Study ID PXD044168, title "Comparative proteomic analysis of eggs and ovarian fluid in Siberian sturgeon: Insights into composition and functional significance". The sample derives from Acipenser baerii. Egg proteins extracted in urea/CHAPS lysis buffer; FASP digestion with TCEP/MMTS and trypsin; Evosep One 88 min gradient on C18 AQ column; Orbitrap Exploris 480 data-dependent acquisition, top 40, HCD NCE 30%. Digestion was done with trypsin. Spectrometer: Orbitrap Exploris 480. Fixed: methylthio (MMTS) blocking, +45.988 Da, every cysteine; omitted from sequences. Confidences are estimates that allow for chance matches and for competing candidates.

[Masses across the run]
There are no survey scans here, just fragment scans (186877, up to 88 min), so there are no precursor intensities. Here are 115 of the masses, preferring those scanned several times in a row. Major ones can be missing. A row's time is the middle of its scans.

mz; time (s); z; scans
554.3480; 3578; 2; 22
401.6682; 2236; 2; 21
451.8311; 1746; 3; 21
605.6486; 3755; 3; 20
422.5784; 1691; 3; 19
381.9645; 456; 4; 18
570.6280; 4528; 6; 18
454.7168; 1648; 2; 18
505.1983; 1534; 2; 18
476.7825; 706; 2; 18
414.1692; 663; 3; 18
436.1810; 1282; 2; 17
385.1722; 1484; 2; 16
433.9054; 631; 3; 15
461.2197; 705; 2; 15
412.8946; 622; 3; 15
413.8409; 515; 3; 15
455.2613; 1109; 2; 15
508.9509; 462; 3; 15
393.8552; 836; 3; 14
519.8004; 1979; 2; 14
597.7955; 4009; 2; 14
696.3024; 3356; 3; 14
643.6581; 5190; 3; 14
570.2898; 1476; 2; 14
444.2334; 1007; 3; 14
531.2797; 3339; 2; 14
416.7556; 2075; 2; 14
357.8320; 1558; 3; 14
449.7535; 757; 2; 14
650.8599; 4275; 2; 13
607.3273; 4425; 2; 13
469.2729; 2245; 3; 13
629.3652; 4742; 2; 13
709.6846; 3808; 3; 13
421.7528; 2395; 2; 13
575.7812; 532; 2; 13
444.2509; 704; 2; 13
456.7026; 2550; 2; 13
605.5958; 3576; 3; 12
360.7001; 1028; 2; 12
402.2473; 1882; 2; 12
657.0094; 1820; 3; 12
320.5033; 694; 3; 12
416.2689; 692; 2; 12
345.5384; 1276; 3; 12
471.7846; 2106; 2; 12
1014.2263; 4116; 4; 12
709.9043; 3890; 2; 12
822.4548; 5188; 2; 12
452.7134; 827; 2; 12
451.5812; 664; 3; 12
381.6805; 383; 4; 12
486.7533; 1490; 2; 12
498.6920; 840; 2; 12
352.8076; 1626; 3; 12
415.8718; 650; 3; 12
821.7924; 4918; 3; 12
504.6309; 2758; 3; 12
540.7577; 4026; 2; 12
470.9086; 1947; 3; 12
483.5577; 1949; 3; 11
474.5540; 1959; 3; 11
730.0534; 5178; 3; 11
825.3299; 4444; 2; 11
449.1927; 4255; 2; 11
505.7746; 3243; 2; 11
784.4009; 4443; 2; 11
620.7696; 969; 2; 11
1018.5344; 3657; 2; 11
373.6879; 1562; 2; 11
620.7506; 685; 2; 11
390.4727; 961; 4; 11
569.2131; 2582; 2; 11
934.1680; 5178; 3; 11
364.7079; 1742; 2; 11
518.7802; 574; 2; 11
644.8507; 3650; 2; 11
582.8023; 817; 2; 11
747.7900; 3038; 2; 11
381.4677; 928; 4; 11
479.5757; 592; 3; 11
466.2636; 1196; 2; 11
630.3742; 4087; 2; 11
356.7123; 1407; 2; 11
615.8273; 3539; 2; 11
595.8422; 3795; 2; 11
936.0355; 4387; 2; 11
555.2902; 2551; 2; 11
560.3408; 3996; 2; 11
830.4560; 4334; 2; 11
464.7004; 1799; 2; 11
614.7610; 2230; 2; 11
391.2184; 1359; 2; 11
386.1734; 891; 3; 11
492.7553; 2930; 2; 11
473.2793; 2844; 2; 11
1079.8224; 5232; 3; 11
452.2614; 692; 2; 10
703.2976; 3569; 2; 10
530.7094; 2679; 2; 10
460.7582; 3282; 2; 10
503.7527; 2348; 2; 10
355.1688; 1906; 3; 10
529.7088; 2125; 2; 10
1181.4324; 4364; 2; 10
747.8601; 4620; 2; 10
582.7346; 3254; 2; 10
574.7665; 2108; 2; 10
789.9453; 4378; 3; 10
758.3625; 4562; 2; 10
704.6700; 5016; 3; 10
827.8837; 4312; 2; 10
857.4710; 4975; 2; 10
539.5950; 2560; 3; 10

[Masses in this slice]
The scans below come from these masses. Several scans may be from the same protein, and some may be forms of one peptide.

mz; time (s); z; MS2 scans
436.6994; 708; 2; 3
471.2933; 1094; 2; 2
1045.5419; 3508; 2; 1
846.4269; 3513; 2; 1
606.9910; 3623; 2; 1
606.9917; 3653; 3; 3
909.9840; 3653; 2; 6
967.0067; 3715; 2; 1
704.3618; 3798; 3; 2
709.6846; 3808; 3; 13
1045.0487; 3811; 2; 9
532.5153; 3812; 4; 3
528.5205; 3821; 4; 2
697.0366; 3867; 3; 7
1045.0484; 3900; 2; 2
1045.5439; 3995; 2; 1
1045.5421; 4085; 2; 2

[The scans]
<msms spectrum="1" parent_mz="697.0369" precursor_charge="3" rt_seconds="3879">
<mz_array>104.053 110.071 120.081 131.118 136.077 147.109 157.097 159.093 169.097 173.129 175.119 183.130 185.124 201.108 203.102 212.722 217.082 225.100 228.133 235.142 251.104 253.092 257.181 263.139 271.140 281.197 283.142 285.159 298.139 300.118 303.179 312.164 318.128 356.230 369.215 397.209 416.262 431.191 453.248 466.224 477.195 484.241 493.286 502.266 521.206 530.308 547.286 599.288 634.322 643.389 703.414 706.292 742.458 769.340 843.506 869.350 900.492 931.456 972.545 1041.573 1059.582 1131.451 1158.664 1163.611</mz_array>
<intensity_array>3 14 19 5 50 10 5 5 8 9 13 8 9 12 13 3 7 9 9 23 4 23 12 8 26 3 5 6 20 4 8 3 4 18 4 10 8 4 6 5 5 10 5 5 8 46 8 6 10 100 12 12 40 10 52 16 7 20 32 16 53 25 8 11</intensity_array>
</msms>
ID: VGNIYSPAEVSETVINIQR, 99%
Marked peaks:
imm. Y 136.077
b2 157.097
int. PA 169.097
y1 175.119
int. SE 217.082
int. NI 228.133
int. YS 251.104
b3 271.140
int. PAE 298.139
int. SET-H2O 300.118
y2 303.179
int. SET 318.128
int. PAEV 397.209
y3 416.262
int. PAEVS 484.241
y4 530.308
b5 547.286
b6 634.322
y5 643.389
y6 742.458
y7 843.506
b9 931.456
y8 972.545
y9-H2O 1041.573
y9 1059.582

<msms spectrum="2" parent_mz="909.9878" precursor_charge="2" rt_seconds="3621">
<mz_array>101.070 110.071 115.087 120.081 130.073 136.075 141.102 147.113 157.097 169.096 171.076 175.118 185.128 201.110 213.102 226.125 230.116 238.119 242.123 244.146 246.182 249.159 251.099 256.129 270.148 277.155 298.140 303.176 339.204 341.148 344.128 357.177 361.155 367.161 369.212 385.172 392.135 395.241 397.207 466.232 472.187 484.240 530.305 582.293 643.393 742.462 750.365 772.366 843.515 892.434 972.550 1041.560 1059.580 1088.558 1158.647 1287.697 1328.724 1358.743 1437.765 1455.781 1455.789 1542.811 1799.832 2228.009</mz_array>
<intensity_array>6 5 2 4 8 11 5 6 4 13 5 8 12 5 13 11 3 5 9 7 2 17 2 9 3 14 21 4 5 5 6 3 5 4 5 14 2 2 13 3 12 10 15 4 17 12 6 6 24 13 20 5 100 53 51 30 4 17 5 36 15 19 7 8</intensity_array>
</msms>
Against scan 1, the neutral mass is about 270.13 Da lighter. The peaks in common include that scan's y1, y2, y4, y5, y6, y7, y8 and y9. Moved by the same mass: that scan's b5 to 277.155 (b2 here).
ID: IYSPAEVSETVINIQR, 99%
Marked peaks:
imm. Q 101.070
imm. Y 136.075
int. PA-CO 141.102
int. PA 169.096
y1 175.118
int. SPA-H2O 238.119
a2 249.159
int. SPA 256.129
b2 277.155
int. PAE 298.140
y2 303.176
int. SPAE 385.172
int. PAEV 397.207
int. PAEVS 484.240
y4 530.305
y5 643.393
y6 742.462
y7 843.515
y8 972.550
y9-H2O 1041.560
y9 1059.580
y10 1158.647
y11 1287.697
y12 1358.743
y13-H2O 1437.765
y13 1455.781
y14 1542.811

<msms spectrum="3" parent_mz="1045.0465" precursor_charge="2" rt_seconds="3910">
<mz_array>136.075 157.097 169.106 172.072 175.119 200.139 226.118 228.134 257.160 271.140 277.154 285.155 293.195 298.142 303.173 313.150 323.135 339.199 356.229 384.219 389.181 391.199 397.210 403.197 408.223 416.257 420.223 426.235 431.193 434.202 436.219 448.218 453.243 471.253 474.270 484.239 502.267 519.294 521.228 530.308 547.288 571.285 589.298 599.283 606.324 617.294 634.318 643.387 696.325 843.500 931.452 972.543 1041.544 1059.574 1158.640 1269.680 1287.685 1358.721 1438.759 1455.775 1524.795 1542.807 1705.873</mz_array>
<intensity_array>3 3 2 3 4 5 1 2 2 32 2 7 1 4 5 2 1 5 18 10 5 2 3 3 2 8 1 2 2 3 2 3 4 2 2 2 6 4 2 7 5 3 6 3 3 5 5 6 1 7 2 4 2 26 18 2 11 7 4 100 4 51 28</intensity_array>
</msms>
Same neutral mass as scan 1, at another charge. Shared peaks include scan 1's y1, y2, y3, y4, y5, y7, y8 and y9.
ID: VGNIYSPAEVSETVINIQR, 99%
Marked peaks:
imm. Y 136.075
b2 157.097
int. GN 172.072
y1 175.119
int. NI-CO 200.139
int. NI 228.134
b3 271.140
int. IY 277.154
int. GNI 285.155
y2 303.173
a4 356.229
b4 384.219
int. NIY 391.199
int. PAEV 397.210
y3 416.257
int. GNIY 448.218
int. PAEVS 484.239
a5 519.294
y4 530.308
b5 547.288
a6 606.324
b6-NH3 617.294
b6 634.318
y5 643.387
y7 843.500
b9 931.452
y8 972.543
y9 1059.574
y10 1158.640
y11-H2O 1269.680
y11 1287.685
y12 1358.721
y13-NH3 1438.759
y13 1455.775
y14-H2O 1524.795
y14 1542.807
y15 1705.873

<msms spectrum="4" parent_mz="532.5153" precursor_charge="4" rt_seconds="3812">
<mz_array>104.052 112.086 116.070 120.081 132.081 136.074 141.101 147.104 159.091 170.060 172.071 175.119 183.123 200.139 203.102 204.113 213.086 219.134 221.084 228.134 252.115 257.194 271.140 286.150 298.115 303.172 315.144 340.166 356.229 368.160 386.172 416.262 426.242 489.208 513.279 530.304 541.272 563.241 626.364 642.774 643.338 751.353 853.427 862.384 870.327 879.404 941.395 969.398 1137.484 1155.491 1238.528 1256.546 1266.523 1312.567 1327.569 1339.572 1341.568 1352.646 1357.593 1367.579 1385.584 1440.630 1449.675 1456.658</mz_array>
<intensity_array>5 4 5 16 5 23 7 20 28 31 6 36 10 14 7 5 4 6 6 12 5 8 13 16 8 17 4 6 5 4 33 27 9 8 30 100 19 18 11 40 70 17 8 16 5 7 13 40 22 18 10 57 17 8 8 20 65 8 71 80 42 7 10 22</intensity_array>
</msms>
ID: VGNIYSPAEVSETVINIQR with a calcium ion in place of two protons (+37.947 Da) (unlocalised), 40% or other, 60%
Marked peaks:
imm. R-NH3 112.086
imm. Y 136.074
y1 175.119
b3 271.140
y2-NH3 286.150
y3 416.262
y4-NH3 513.279
y4 530.304
y5-NH3 626.364
b9 969.398
b11-H2O 1137.484
b11 1155.491
b12-H2O 1266.523
a13 1357.593
b13-H2O 1367.579
b13 1385.584

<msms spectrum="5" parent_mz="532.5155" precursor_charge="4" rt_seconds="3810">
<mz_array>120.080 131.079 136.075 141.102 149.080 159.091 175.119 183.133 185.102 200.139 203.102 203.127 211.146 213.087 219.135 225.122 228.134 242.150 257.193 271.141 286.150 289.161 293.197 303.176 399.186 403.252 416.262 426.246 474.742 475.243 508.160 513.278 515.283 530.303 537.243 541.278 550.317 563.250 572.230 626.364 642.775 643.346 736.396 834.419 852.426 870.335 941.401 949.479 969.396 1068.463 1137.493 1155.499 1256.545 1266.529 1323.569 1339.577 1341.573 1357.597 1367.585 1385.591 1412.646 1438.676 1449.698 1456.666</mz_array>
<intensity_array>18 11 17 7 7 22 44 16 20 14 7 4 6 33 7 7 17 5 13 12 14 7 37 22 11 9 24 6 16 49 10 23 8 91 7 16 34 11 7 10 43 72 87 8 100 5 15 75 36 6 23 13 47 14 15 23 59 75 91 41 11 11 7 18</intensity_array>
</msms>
Compared with scan 1, this peptide measures about 37.94 Da heavier. The peaks in common include that scan's b3, y1, y2, y3 and y4. Shifted by that mass: scan 1's b9 to 969.396.
ID: VGNIYSPAEVSETVINIQR + a calcium ion in place of two protons (+37.947 Da) (site open), 90%
Marked peaks:
imm. Y 136.075
y1 175.119
b3 271.141
y2-NH3 286.150
y2 303.176
y3 416.262
y4-NH3 513.278
y4 530.303
y5-NH3 626.364
a9 941.401
b9 969.396
b10 1068.463
b11-H2O 1137.493
b11 1155.499
b12-H2O 1266.529
a13 1357.597
b13-H2O 1367.585
b13 1385.591

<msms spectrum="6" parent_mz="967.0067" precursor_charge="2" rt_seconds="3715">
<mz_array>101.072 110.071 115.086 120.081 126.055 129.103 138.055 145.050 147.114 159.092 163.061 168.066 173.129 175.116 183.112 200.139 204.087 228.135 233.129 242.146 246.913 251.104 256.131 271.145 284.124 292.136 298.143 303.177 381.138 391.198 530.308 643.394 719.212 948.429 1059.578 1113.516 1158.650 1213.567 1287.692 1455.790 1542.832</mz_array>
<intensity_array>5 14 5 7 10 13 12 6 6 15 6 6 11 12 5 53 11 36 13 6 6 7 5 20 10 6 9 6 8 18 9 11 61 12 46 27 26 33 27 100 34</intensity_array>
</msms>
Against scan 2, this peptide measures about 114.04 Da heavier. Recurring here: scan 2's y2, y4, y5, y9, y10, y11, y13 and y14. Moved by the same mass: scan 2's b2 to 391.198 (b3 here).
ID: NIYSPAEVSETVINIQR, 99%
Marked peaks:
imm. Q 101.072
y1 175.116
a2 200.139
b2 228.135
int. YS 251.104
int. SPA 256.131
int. PAE 298.143
y2 303.177
b3 391.198
y4 530.308
y5 643.394
y9 1059.578
y10 1158.650
y11 1287.692
y13 1455.790
y14 1542.832

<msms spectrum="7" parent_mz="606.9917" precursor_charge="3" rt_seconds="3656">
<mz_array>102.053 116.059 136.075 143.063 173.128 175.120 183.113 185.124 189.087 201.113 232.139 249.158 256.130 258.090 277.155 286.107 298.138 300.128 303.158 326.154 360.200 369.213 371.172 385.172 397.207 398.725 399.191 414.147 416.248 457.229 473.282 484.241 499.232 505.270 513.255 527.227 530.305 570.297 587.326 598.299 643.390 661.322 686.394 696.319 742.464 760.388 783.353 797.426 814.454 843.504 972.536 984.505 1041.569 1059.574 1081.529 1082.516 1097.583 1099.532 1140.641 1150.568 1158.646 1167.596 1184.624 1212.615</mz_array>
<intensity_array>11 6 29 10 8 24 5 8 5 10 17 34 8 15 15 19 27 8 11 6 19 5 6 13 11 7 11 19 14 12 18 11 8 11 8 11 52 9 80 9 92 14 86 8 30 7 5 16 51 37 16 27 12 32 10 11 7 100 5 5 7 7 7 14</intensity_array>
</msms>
Same neutral mass as scan 2, at another charge. The peaks in common include scan 2's y1, y4, y5, y6, y7, y8, y9 and y10.
ID: IYSPAEVSETVINIQR, 99%
Marked peaks:
imm. Y 136.075
y1 175.120
a2 249.158
int. SPA 256.130
b2 277.155
int. PAE 298.138
int. SPAE 385.172
int. PAEV 397.207
int. PAEVS 484.241
y4 530.305
y5 643.390
b6 661.322
y6 742.464
b7 760.388
y7 843.504
y8 972.536
y9-H2O 1041.569
y9 1059.574
y10-H2O 1140.641
y10 1158.646

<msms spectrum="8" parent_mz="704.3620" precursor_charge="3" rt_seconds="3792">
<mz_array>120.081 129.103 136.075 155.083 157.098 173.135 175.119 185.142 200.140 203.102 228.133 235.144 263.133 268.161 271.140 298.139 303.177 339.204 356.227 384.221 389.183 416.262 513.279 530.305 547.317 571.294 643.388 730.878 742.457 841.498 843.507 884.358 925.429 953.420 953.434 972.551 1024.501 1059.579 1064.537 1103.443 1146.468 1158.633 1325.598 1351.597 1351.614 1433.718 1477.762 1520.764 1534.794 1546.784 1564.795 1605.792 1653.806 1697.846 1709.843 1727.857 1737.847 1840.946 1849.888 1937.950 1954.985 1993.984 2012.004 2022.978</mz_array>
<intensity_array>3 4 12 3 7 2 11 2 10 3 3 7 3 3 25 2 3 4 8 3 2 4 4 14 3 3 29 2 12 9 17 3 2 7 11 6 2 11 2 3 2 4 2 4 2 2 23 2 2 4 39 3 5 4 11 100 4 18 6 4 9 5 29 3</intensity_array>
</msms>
Relative to scan 1, this peptide measures about 21.98 Da heavier. Shared peaks include scan 1's y2, y3, y4, y5, y6, y7, y8 and y9. Shifted by that mass: scan 1's b9 to 953.434.
ID: VGNIYSPAEVSETVINIQR and a sodium ion in place of a proton (+21.982 Da), position not fixed by the fragments, 90%
Marked peaks:
a2 129.103
imm. Y 136.075
b2 157.098
y1 175.119
int. NI-CO 200.140
int. NI 228.133
b3 271.140
y2 303.177
a4 356.227
b4 384.221
y3 416.262
y4-NH3 513.279
y4 530.305
y5 643.388
y13-NH3++ 730.878
y6 742.457
y7 843.507
b9 953.434
y8 972.551
y9 1059.579
b13-H2O 1351.614
y13 1477.762
y14-H2O 1546.784
y14 1564.795
y15-H2O 1709.843
y15 1727.857
y16 1840.946
y17-NH3 1937.950
y17 1954.985
y18-H2O 1993.984
y18 2012.004

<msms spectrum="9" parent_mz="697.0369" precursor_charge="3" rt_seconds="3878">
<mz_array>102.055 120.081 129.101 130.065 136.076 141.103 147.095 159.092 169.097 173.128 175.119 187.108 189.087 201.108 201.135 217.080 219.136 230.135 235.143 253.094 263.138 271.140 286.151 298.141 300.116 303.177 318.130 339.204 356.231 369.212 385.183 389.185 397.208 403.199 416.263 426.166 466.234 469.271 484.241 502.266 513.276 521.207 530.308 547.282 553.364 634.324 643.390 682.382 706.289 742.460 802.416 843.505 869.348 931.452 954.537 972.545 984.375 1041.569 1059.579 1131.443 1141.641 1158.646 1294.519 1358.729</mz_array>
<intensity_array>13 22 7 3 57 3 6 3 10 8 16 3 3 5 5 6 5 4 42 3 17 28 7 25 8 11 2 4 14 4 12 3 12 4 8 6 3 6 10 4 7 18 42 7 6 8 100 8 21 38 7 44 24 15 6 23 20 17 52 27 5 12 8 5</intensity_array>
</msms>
Same precursor as scan 1 and at about the same time. Recurring here: that scan's y2, y3, y4, y5, y6, y7, y8 and y9.
ID: VGNIYSPAEVSETVINIQR, 99%
Marked peaks:
imm. E 102.055
a2 129.101
imm. Y 136.076
int. PA-CO 141.103
int. PA 169.097
y1 175.119
int. VS 187.108
b3 271.140
y2-NH3 286.151
int. PAE 298.141
y2 303.177
int. SET 318.130
int. PAEV 397.208
y3 416.263
int. PAEVS 484.241
y4-NH3 513.276
y4 530.308
b5 547.282
b6 634.324
y5 643.390
y6 742.460
b8 802.416
y7 843.505
b9 931.452
y8-H2O 954.537
y8 972.545
y9-H2O 1041.569
y9 1059.579
y10-NH3 1141.641
y10 1158.646
y12 1358.729

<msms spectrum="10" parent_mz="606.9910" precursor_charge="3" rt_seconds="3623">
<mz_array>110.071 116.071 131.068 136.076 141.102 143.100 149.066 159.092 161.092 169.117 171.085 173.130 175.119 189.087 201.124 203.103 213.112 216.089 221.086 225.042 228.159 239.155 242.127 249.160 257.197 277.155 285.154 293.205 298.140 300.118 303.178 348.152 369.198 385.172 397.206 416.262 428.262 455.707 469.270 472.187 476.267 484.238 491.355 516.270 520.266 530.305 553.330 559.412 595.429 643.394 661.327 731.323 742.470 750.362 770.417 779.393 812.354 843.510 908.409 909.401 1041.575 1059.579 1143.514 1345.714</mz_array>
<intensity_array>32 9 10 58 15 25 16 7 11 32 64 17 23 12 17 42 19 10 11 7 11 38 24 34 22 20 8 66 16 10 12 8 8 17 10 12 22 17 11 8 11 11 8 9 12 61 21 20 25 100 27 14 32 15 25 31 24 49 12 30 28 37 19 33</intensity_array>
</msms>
The same precursor as scan 7. Shared peaks include scan 7's b2, b6, y1, y4, y5, y6, y7 and y9.
ID: IYSPAEVSETVINIQR, 99%
Marked peaks:
imm. Y 136.076
y1 175.119
a2 249.160
b2 277.155
int. PAE 298.140
y2 303.178
int. SPAE 385.172
int. PAEV 397.206
y3 416.262
int. PAEVS 484.238
y4 530.305
y5 643.394
b6 661.327
y6 742.470
y7 843.510
y9-H2O 1041.575
y9 1059.579

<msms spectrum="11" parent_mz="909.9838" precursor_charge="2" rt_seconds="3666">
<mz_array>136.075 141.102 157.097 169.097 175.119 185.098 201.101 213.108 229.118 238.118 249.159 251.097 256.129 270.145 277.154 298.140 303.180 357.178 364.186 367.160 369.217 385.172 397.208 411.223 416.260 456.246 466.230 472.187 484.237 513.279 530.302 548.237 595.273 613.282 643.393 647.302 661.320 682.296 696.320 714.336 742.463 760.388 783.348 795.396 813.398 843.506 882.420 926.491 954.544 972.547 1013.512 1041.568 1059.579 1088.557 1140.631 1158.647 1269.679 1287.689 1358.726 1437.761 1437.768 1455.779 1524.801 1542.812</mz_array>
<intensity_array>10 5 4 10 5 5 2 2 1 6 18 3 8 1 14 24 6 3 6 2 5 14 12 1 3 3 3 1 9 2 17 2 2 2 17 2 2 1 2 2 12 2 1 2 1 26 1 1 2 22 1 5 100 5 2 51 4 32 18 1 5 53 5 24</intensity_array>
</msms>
Same neutral mass as scan 7, at another charge and at about the same time. Shared peaks include that scan's y1, y4, y5, y6, y7, y8, y9 and y10.
ID: IYSPAEVSETVINIQR, 99%
Marked peaks:
imm. Y 136.075
int. PA-CO 141.102
int. PA 169.097
y1 175.119
int. EV 229.118
int. SPA-H2O 238.118
a2 249.159
int. SPA 256.129
b2 277.154
int. PAE 298.140
y2 303.180
b3 364.186
int. SPAE 385.172
int. PAEV 397.208
y3 416.260
int. PAEVS 484.237
y4-NH3 513.279
y4 530.302
int. PAEVSE 613.282
y5 643.393
b6 661.320
y6 742.463
b7 760.388
y7 843.506
y8-H2O 954.544
y8 972.547
y9-H2O 1041.568
y9 1059.579
y10-H2O 1140.631
y10 1158.647
y11-H2O 1269.679
y11 1287.689
y12 1358.726
y13-H2O 1437.768
y13 1455.779
y14-H2O 1524.801
y14 1542.812

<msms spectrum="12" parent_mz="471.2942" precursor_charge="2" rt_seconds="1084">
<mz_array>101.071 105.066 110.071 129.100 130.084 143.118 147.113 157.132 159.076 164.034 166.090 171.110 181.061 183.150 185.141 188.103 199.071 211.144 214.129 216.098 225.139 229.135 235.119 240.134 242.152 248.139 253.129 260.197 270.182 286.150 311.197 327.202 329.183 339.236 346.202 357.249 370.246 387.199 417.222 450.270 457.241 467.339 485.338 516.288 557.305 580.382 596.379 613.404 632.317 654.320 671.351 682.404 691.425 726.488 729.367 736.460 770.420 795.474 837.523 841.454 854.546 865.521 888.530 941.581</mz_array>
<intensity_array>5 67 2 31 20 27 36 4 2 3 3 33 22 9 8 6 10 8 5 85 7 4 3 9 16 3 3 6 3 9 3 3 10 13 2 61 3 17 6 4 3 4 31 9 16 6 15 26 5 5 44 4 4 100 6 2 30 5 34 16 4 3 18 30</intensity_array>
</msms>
ID: SQLQKPIK, 99%
Marked peaks:
imm. Q 101.071
y1-NH3 130.084
y1 147.113
int. PI-CO 183.150
a2 188.103
b2-NH3 199.071
int. PI 211.144
b2 216.098
int. QL 242.152
y2 260.197
b3 329.183
y3 357.249
int. LQK 370.246
b4 457.241
y5-NH3 596.379
y5 613.404
y6 726.488
b7 795.474
y7-NH3 837.523
y7 854.546
precursor 941.581

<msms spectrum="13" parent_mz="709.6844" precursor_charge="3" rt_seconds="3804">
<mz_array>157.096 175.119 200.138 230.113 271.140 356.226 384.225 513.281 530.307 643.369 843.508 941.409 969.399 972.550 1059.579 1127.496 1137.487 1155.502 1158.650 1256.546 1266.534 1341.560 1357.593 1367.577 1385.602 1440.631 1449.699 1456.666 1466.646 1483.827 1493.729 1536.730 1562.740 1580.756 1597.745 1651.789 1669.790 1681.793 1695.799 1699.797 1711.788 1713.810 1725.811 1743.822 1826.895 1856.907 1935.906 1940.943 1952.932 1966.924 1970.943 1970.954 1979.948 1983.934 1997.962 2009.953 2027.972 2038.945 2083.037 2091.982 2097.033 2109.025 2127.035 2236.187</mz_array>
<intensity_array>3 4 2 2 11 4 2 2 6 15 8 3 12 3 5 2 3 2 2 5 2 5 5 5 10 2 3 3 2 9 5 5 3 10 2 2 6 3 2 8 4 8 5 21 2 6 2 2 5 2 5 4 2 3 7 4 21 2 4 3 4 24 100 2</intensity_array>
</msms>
Same neutral mass as scan 5, in a different charge state and at about the same time. Shared peaks include that scan's b3, b9, b11, b13, y1 and y4.
ID: VGNIYSPAEVSETVINIQR with a calcium ion in place of two protons (+37.947 Da) (unlocalised), 90%
Marked peaks:
b2 157.096
y1 175.119
b3 271.140
b4 384.225
y4-NH3 513.281
y4 530.307
y7 843.508
a9 941.409
b9 969.399
y8 972.550
y9 1059.579
b11-H2O 1137.487
b11 1155.502
y10 1158.650
b12-H2O 1266.534
a13 1357.593
b13-H2O 1367.577
b13 1385.602
b14-H2O 1466.646
y13 1493.729
y14-H2O 1562.740
y14 1580.756
b15 1597.745
b16 1711.788
y15-H2O 1725.811
y15 1743.822
y16 1856.907
b18-NH3 1935.906
b18 1952.932
y17 1970.954
y18-H2O 2009.953
y18 2027.972
precursor 2127.035

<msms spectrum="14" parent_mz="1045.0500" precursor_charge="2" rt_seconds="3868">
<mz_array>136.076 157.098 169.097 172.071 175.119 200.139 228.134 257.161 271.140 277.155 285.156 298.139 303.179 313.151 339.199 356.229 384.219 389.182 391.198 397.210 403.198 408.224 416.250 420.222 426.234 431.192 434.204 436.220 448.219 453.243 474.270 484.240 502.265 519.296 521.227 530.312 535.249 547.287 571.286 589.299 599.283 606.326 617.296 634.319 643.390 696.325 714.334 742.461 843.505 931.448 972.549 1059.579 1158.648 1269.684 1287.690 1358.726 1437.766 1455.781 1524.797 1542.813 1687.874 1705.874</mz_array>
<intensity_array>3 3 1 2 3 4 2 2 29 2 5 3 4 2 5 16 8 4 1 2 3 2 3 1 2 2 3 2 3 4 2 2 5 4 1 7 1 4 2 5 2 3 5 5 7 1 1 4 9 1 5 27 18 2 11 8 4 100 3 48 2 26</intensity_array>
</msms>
Same neutral mass as scan 1, at another charge and at about the same time. The peaks in common include scan 1's b9, y1, y2, y5, y6, y7, y8 and y9.
ID: VGNIYSPAEVSETVINIQR, 99%
Marked peaks:
imm. Y 136.076
b2 157.098
int. PA 169.097
int. GN 172.071
y1 175.119
int. NI-CO 200.139
int. NI 228.134
b3 271.140
int. IY 277.155
int. GNI 285.156
int. PAE 298.139
y2 303.179
int. NIY 391.198
int. PAEV 397.210
int. GNIY 448.219
int. PAEVS 484.240
a5 519.296
b5 547.287
a6 606.326
b6-NH3 617.296
b6 634.319
y5 643.390
y6 742.461
y7 843.505
b9 931.448
y8 972.549
y9 1059.579
y10 1158.648
y11-H2O 1269.684
y11 1287.690
y12 1358.726
y13-H2O 1437.766
y13 1455.781
y14-H2O 1524.797
y14 1542.813
y15-H2O 1687.874
y15 1705.874

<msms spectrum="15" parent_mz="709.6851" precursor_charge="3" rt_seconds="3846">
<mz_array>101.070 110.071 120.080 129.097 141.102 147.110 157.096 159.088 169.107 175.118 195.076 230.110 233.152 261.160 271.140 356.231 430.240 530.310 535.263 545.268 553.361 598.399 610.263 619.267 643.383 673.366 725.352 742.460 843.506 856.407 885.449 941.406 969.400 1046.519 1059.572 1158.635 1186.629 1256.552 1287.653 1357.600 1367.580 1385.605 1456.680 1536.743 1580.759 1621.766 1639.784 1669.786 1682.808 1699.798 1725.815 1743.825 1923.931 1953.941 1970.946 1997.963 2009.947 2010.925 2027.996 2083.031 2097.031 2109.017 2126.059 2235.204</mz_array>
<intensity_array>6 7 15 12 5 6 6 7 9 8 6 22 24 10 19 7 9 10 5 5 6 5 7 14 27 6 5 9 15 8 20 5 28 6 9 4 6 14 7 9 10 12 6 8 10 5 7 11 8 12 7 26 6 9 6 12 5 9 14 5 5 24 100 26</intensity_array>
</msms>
The same neutral mass as scan 5, in a different charge state. The peaks in common include scan 5's b3, b9, b13, y1 and y4.
ID: VGNIYSPAEVSETVINIQR + a calcium ion in place of two protons (+37.947 Da) (site open), 90%
Marked peaks:
imm. Q 101.070
b2 157.096
y1 175.118
b3 271.140
y4 530.310
y5 643.383
y6 742.460
y7 843.506
a9 941.406
b9 969.400
y9 1059.572
y10 1158.635
a13 1357.600
b13-H2O 1367.580
b13 1385.605
y14 1580.759
y15-H2O 1725.815
y15 1743.825
y17-NH3 1953.941
y17 1970.946
y18-H2O 2009.947
y18-NH3 2010.925
y18 2027.996

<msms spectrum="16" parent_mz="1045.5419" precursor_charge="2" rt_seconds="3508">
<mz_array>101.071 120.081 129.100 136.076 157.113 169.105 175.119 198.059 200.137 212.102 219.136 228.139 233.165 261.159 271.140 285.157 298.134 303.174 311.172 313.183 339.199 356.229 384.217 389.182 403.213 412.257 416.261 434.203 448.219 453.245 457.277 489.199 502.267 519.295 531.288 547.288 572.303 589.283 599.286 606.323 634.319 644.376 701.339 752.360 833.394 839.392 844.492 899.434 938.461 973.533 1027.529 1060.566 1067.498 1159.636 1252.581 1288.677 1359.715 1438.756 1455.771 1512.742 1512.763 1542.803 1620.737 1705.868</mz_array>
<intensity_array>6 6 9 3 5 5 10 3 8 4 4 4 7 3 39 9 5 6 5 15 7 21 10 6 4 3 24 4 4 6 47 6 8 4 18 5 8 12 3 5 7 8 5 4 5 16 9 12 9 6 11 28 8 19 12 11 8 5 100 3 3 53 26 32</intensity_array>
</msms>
Against scan 1, this peptide measures about 0.98 Da heavier. The peaks in common include scan 1's b3, b5, b6, y1, y2 and y3. Moved by the same mass: that scan's y4 to 531.288, y5 to 644.376, y7 to 844.492, y8 to 973.533, y9 to 1060.566.
ID: VGNIYSPAEVSETVIN(deam)IQR, 99%
Marked peaks:
imm. Q 101.071
a2 129.100
imm. Y 136.076
y1 175.119
b3 271.140
int. GNI 285.157
y2 303.174
y3 416.261
int. GNIY 448.219
a5 519.295
y4 531.288
b5 547.288
a6 606.323
b6 634.319
y5 644.376
y7 844.492
y8 973.533
y9 1060.566
y10 1159.636
y11 1288.677
y12 1359.715
y13-H2O 1438.756

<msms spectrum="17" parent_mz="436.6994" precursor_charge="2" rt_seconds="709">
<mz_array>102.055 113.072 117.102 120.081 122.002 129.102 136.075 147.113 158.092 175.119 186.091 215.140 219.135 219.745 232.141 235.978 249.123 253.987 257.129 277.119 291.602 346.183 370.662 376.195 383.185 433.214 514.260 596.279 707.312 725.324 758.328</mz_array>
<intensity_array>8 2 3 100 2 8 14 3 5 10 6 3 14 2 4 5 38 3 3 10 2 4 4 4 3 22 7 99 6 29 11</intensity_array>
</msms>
ID: FEYSNGR, 99%
Marked peaks:
imm. E 102.055
imm. F 120.081
imm. Y 136.075
y1-NH3 158.092
y1 175.119
y2 232.141
a2 249.123
b2 277.119
y3 346.183
y4 433.214
y5 596.279
y6-H2O 707.312
y6 725.324

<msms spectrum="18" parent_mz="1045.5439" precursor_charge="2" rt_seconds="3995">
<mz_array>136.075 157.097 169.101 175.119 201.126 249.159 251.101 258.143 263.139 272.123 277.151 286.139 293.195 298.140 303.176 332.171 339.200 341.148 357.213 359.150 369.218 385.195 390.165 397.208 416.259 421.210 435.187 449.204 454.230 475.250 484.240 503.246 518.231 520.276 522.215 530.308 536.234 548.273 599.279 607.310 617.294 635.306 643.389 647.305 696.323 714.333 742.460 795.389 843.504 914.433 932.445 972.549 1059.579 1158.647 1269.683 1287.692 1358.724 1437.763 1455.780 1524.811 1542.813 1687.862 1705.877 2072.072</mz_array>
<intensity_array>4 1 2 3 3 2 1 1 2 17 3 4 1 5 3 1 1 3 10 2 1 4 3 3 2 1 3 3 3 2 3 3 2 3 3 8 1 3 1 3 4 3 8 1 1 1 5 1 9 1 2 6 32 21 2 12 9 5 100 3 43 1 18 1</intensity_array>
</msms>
Same precursor as scan 16, but 8 min later. A modification may sit on another residue here, which would move the fragments between the two sites. Shared peaks include that scan's y1, y2 and y3.
ID: VGN(deam)IYSPAEVSETVINIQR, 98%
Marked peaks:
imm. Y 136.075
b2 157.097
y1 175.119
int. TV 201.126
int. YS 251.101
b3 272.123
int. GN(deam)I 286.139
int. PAE 298.140
y2 303.176
int. PAEV 397.208
y3 416.259
int. GN(deam)IY 449.204
int. PAEVS 484.240
a5 520.276
y4 530.308
b5 548.273
a6 607.310
b6-H2O 617.294
b6 635.306
y5 643.389
y6 742.460
y7 843.504
b9-H2O 914.433
b9 932.445
y8 972.549
y9 1059.579
y10 1158.647
y11-H2O 1269.683
y11 1287.692
y12 1358.724
y13-H2O 1437.763
y13 1455.780
y14-H2O 1524.811
y14 1542.813
y15-H2O 1687.862
y15 1705.877

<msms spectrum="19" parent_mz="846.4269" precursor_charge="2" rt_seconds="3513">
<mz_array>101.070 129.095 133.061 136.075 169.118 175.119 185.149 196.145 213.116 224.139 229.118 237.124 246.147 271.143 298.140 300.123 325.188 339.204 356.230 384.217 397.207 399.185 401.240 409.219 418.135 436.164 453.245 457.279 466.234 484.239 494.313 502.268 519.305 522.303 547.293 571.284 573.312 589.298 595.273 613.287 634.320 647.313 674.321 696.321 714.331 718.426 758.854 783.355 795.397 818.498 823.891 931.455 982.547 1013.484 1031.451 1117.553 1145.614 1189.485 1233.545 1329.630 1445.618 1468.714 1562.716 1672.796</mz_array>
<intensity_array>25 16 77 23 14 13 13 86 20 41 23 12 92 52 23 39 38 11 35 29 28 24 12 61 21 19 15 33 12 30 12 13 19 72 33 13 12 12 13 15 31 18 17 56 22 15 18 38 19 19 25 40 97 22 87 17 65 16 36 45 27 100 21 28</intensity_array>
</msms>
Relative to scan 3, this peptide measures about 397.24 Da lighter. Recurring here: scan 3's b3, b4, b5, b6 and b9. Shifted by that mass: scan 3's y5 to 246.147 (y2 here).
ID: VGNIYSPAEVSETVIN, 99%
Marked peaks:
y1 133.061
imm. Y 136.075
y2-NH3 229.118
y2 246.147
b3 271.143
int. PAE 298.140
a4 356.230
b4 384.217
int. PAEV 397.207
int. PAEVS 484.239
b5 547.293
int. PAEVSE 613.287
b6 634.320
b9 931.455
b10-NH3 1013.484
b11 1117.553
b13-H2O 1329.630

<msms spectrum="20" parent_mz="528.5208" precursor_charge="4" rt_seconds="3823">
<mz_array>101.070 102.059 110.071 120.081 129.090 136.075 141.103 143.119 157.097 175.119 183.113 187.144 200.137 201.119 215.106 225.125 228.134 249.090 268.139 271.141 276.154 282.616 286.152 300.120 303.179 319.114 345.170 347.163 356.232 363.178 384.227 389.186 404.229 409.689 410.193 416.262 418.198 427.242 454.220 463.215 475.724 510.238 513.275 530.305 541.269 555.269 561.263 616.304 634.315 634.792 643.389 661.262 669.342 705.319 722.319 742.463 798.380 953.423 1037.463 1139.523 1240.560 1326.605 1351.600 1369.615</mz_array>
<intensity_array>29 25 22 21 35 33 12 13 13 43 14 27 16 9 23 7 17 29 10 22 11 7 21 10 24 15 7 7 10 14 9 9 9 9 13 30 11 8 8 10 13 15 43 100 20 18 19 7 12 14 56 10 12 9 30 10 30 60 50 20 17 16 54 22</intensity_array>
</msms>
The same neutral mass as scan 8, at another charge. Recurring here: that scan's b4, b9, y1, y2, y3, y4, y5 and y6.
ID: VGNIYSPAEVSETVINIQR plus a sodium ion in place of a proton (+21.982 Da), site not determined, 90%
Marked peaks:
imm. Q 101.070
imm. Y 136.075
b2 157.097
y1 175.119
int. NI-CO 200.137
int. NI 228.134
b3 271.141
y2-NH3 286.152
y2 303.179
a4 356.232
b4 384.227
y3 416.262
y4-NH3 513.275
y4 530.305
b6-H2O 616.304
b6 634.315
y5 643.389
y6 742.463
b9 953.423
b11 1139.523
b13-H2O 1351.600
b13 1369.615

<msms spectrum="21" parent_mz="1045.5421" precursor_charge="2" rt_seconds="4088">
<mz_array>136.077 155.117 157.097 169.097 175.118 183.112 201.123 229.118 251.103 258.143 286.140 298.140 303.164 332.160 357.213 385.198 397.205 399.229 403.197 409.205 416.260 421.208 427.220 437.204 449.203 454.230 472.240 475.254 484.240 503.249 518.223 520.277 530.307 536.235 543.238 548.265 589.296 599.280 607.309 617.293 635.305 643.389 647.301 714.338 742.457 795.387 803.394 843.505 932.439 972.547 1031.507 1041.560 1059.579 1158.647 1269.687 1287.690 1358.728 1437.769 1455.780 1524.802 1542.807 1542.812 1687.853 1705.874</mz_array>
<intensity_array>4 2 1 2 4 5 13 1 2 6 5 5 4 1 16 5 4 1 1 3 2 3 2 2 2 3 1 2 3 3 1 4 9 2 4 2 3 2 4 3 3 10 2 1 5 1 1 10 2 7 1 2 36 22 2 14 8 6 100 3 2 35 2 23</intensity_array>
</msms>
The same precursor as scan 18, but 2 min later. The peaks in common include that scan's y8, y9, y10, y11, y12, y13, y14 and y15.
ID: VGN(deam)IYSPAEVSETVINIQR, 98%
Marked peaks:
imm. Y 136.077
b2 157.097
int. PA 169.097
y1 175.118
int. TV-H2O 183.112
int. TV 201.123
int. N(deam)I 229.118
int. YS 251.103
int. GN(deam)I 286.140
int. PAE 298.140
y3 416.260
int. GN(deam)IY 449.203
int. PAEVS 484.240
y4 530.307
a6 607.309
b6-H2O 617.293
b6 635.305
y5 643.389
y6 742.457
b8 803.394
y7 843.505
b9 932.439
y8 972.547
b10 1031.507
y9-H2O 1041.560
y9 1059.579
y10 1158.647
y11-H2O 1269.687
y11 1287.690
y12 1358.728
y13-H2O 1437.769
y13 1455.780
y14-H2O 1524.802
y14 1542.812
y15-H2O 1687.853
y15 1705.874

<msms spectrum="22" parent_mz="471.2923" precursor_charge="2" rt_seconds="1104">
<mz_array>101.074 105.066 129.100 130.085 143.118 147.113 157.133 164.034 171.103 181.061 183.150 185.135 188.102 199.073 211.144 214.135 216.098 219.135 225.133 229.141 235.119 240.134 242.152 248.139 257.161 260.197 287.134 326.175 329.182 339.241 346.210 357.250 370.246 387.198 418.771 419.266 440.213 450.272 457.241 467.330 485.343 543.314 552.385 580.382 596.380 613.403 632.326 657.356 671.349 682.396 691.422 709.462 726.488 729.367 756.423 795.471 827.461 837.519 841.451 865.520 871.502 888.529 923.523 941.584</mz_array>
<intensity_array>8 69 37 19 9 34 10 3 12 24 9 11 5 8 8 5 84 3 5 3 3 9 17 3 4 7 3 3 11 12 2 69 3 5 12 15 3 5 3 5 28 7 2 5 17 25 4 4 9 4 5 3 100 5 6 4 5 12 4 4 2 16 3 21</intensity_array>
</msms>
The same precursor as scan 12 and at about the same time. The peaks in common include scan 12's b3, b4, b7, y1, y2, y3, y5 and y6.
ID: SQLQKPIK, 99%
Marked peaks:
y1-NH3 130.085
y1 147.113
int. PI-CO 183.150
a2 188.102
b2-NH3 199.073
int. PI 211.144
b2 216.098
int. QL 242.152
int. QK 257.161
y2 260.197
b3 329.182
y3-H2O 339.241
y3 357.250
int. LQK 370.246
y7-NH3++ 419.266
b4-NH3 440.213
b4 457.241
y4 485.343
y5-NH3 596.380
y5 613.403
y6-NH3 709.462
y6 726.488
b7 795.471
y7-NH3 837.519
precursor 941.584

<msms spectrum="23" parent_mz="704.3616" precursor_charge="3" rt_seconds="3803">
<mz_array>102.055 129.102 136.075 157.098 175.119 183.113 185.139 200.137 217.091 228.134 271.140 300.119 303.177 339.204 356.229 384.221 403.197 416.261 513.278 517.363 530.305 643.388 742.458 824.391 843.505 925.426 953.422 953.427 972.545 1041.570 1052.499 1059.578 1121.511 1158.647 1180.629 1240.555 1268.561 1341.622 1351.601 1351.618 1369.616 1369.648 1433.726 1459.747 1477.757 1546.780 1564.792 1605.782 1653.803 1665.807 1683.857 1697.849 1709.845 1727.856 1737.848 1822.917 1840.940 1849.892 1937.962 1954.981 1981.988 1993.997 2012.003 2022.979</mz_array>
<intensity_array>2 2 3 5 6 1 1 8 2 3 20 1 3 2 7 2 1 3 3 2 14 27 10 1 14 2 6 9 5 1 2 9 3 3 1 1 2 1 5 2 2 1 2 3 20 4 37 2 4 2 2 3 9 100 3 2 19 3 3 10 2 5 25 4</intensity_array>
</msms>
The same precursor as scan 8 and at about the same time. Shared peaks include scan 8's y8, y9, y13, y14, y15, y16, y17 and y18.
ID: VGNIYSPAEVSETVINIQR with a sodium ion in place of a proton (+21.982 Da) (unlocalised), 90%
Marked peaks:
imm. E 102.055
a2 129.102
imm. Y 136.075
b2 157.098
y1 175.119
int. NI-CO 200.137
int. NI 228.134
b3 271.140
y2 303.177
a4 356.229
b4 384.221
y3 416.261
y4-NH3 513.278
y4 530.305
y5 643.388
y6 742.458
y7 843.505
b9 953.427
y8 972.545
y9-H2O 1041.570
b10 1052.499
y9 1059.578
y10 1158.647
a13 1341.622
b13-H2O 1351.618
b13 1369.616
y13-H2O 1459.747
y13 1477.757
y14-H2O 1546.780
y14 1564.792
y15-H2O 1709.845
y15 1727.856
y16-H2O 1822.917
y16 1840.940
y17-NH3 1937.962
y17 1954.981
y18-H2O 1993.997
y18 2012.003

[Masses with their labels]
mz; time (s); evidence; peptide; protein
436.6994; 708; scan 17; FEYSNGR; Vitellogenin-like (A0AAD8G1Q3)
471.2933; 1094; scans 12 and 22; SQLQKPIK; Vitellogenin-like (A0AAD8G1Q3)
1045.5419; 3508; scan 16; VGNIYSPAEVSETVIN(deam)IQR; Vitellogenin-like (A0AAD8G1Q3)
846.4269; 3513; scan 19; VGNIYSPAEVSETVIN; Vitellogenin-like (A0AAD8G1Q3)
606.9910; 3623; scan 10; IYSPAEVSETVINIQR; Vitellogenin-like (A0AAD8G1Q3)
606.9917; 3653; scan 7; IYSPAEVSETVINIQR; Vitellogenin-like (A0AAD8G1Q3)
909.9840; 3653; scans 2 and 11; IYSPAEVSETVINIQR; Vitellogenin-like (A0AAD8G1Q3)
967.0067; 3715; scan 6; NIYSPAEVSETVINIQR; Vitellogenin-like (A0AAD8G1Q3)
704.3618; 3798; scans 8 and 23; VGNIYSPAEVSETVINIQR and a sodium ion in place of a proton (+21.982 Da), position not fixed by the fragments; Vitellogenin-like (A0AAD8G1Q3)
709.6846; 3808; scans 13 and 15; VGNIYSPAEVSETVINIQR with a calcium ion in place of two protons (+37.947 Da); the site is not settled; Vitellogenin-like (A0AAD8G1Q3)
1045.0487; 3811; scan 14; VGNIYSPAEVSETVINIQR; Vitellogenin-like (A0AAD8G1Q3)
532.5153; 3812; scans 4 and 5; VGNIYSPAEVSETVINIQR and a calcium ion in place of two protons (+37.947 Da), position not fixed by the fragments; Vitellogenin-like (A0AAD8G1Q3)
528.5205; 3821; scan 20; VGNIYSPAEVSETVINIQR, carrying a sodium ion in place of a proton (+21.982 Da) at an undetermined site; Vitellogenin-like (A0AAD8G1Q3)
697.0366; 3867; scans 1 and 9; VGNIYSPAEVSETVINIQR; Vitellogenin-like (A0AAD8G1Q3)
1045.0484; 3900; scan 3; VGNIYSPAEVSETVINIQR; Vitellogenin-like (A0AAD8G1Q3)
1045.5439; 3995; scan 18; VGN(deam)IYSPAEVSETVINIQR; Vitellogenin-like (A0AAD8G1Q3)
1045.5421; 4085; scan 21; VGN(deam)IYSPAEVSETVINIQR; Vitellogenin-like (A0AAD8G1Q3)

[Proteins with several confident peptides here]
- Scans 1, 2, 3, 5, 6, 7, 8, 9, 10, 11, 12, 13, 14, 15, 16, 17, 18, 19, 20, 21, 22 and 23: 6 peptides of Vitellogenin-like (AOXY_G13922, A0AAD8G1Q3, Acipenser oxyrinchus). These scans cover residues 101-134 of its 1749 residues. Scan 4 may belong here too.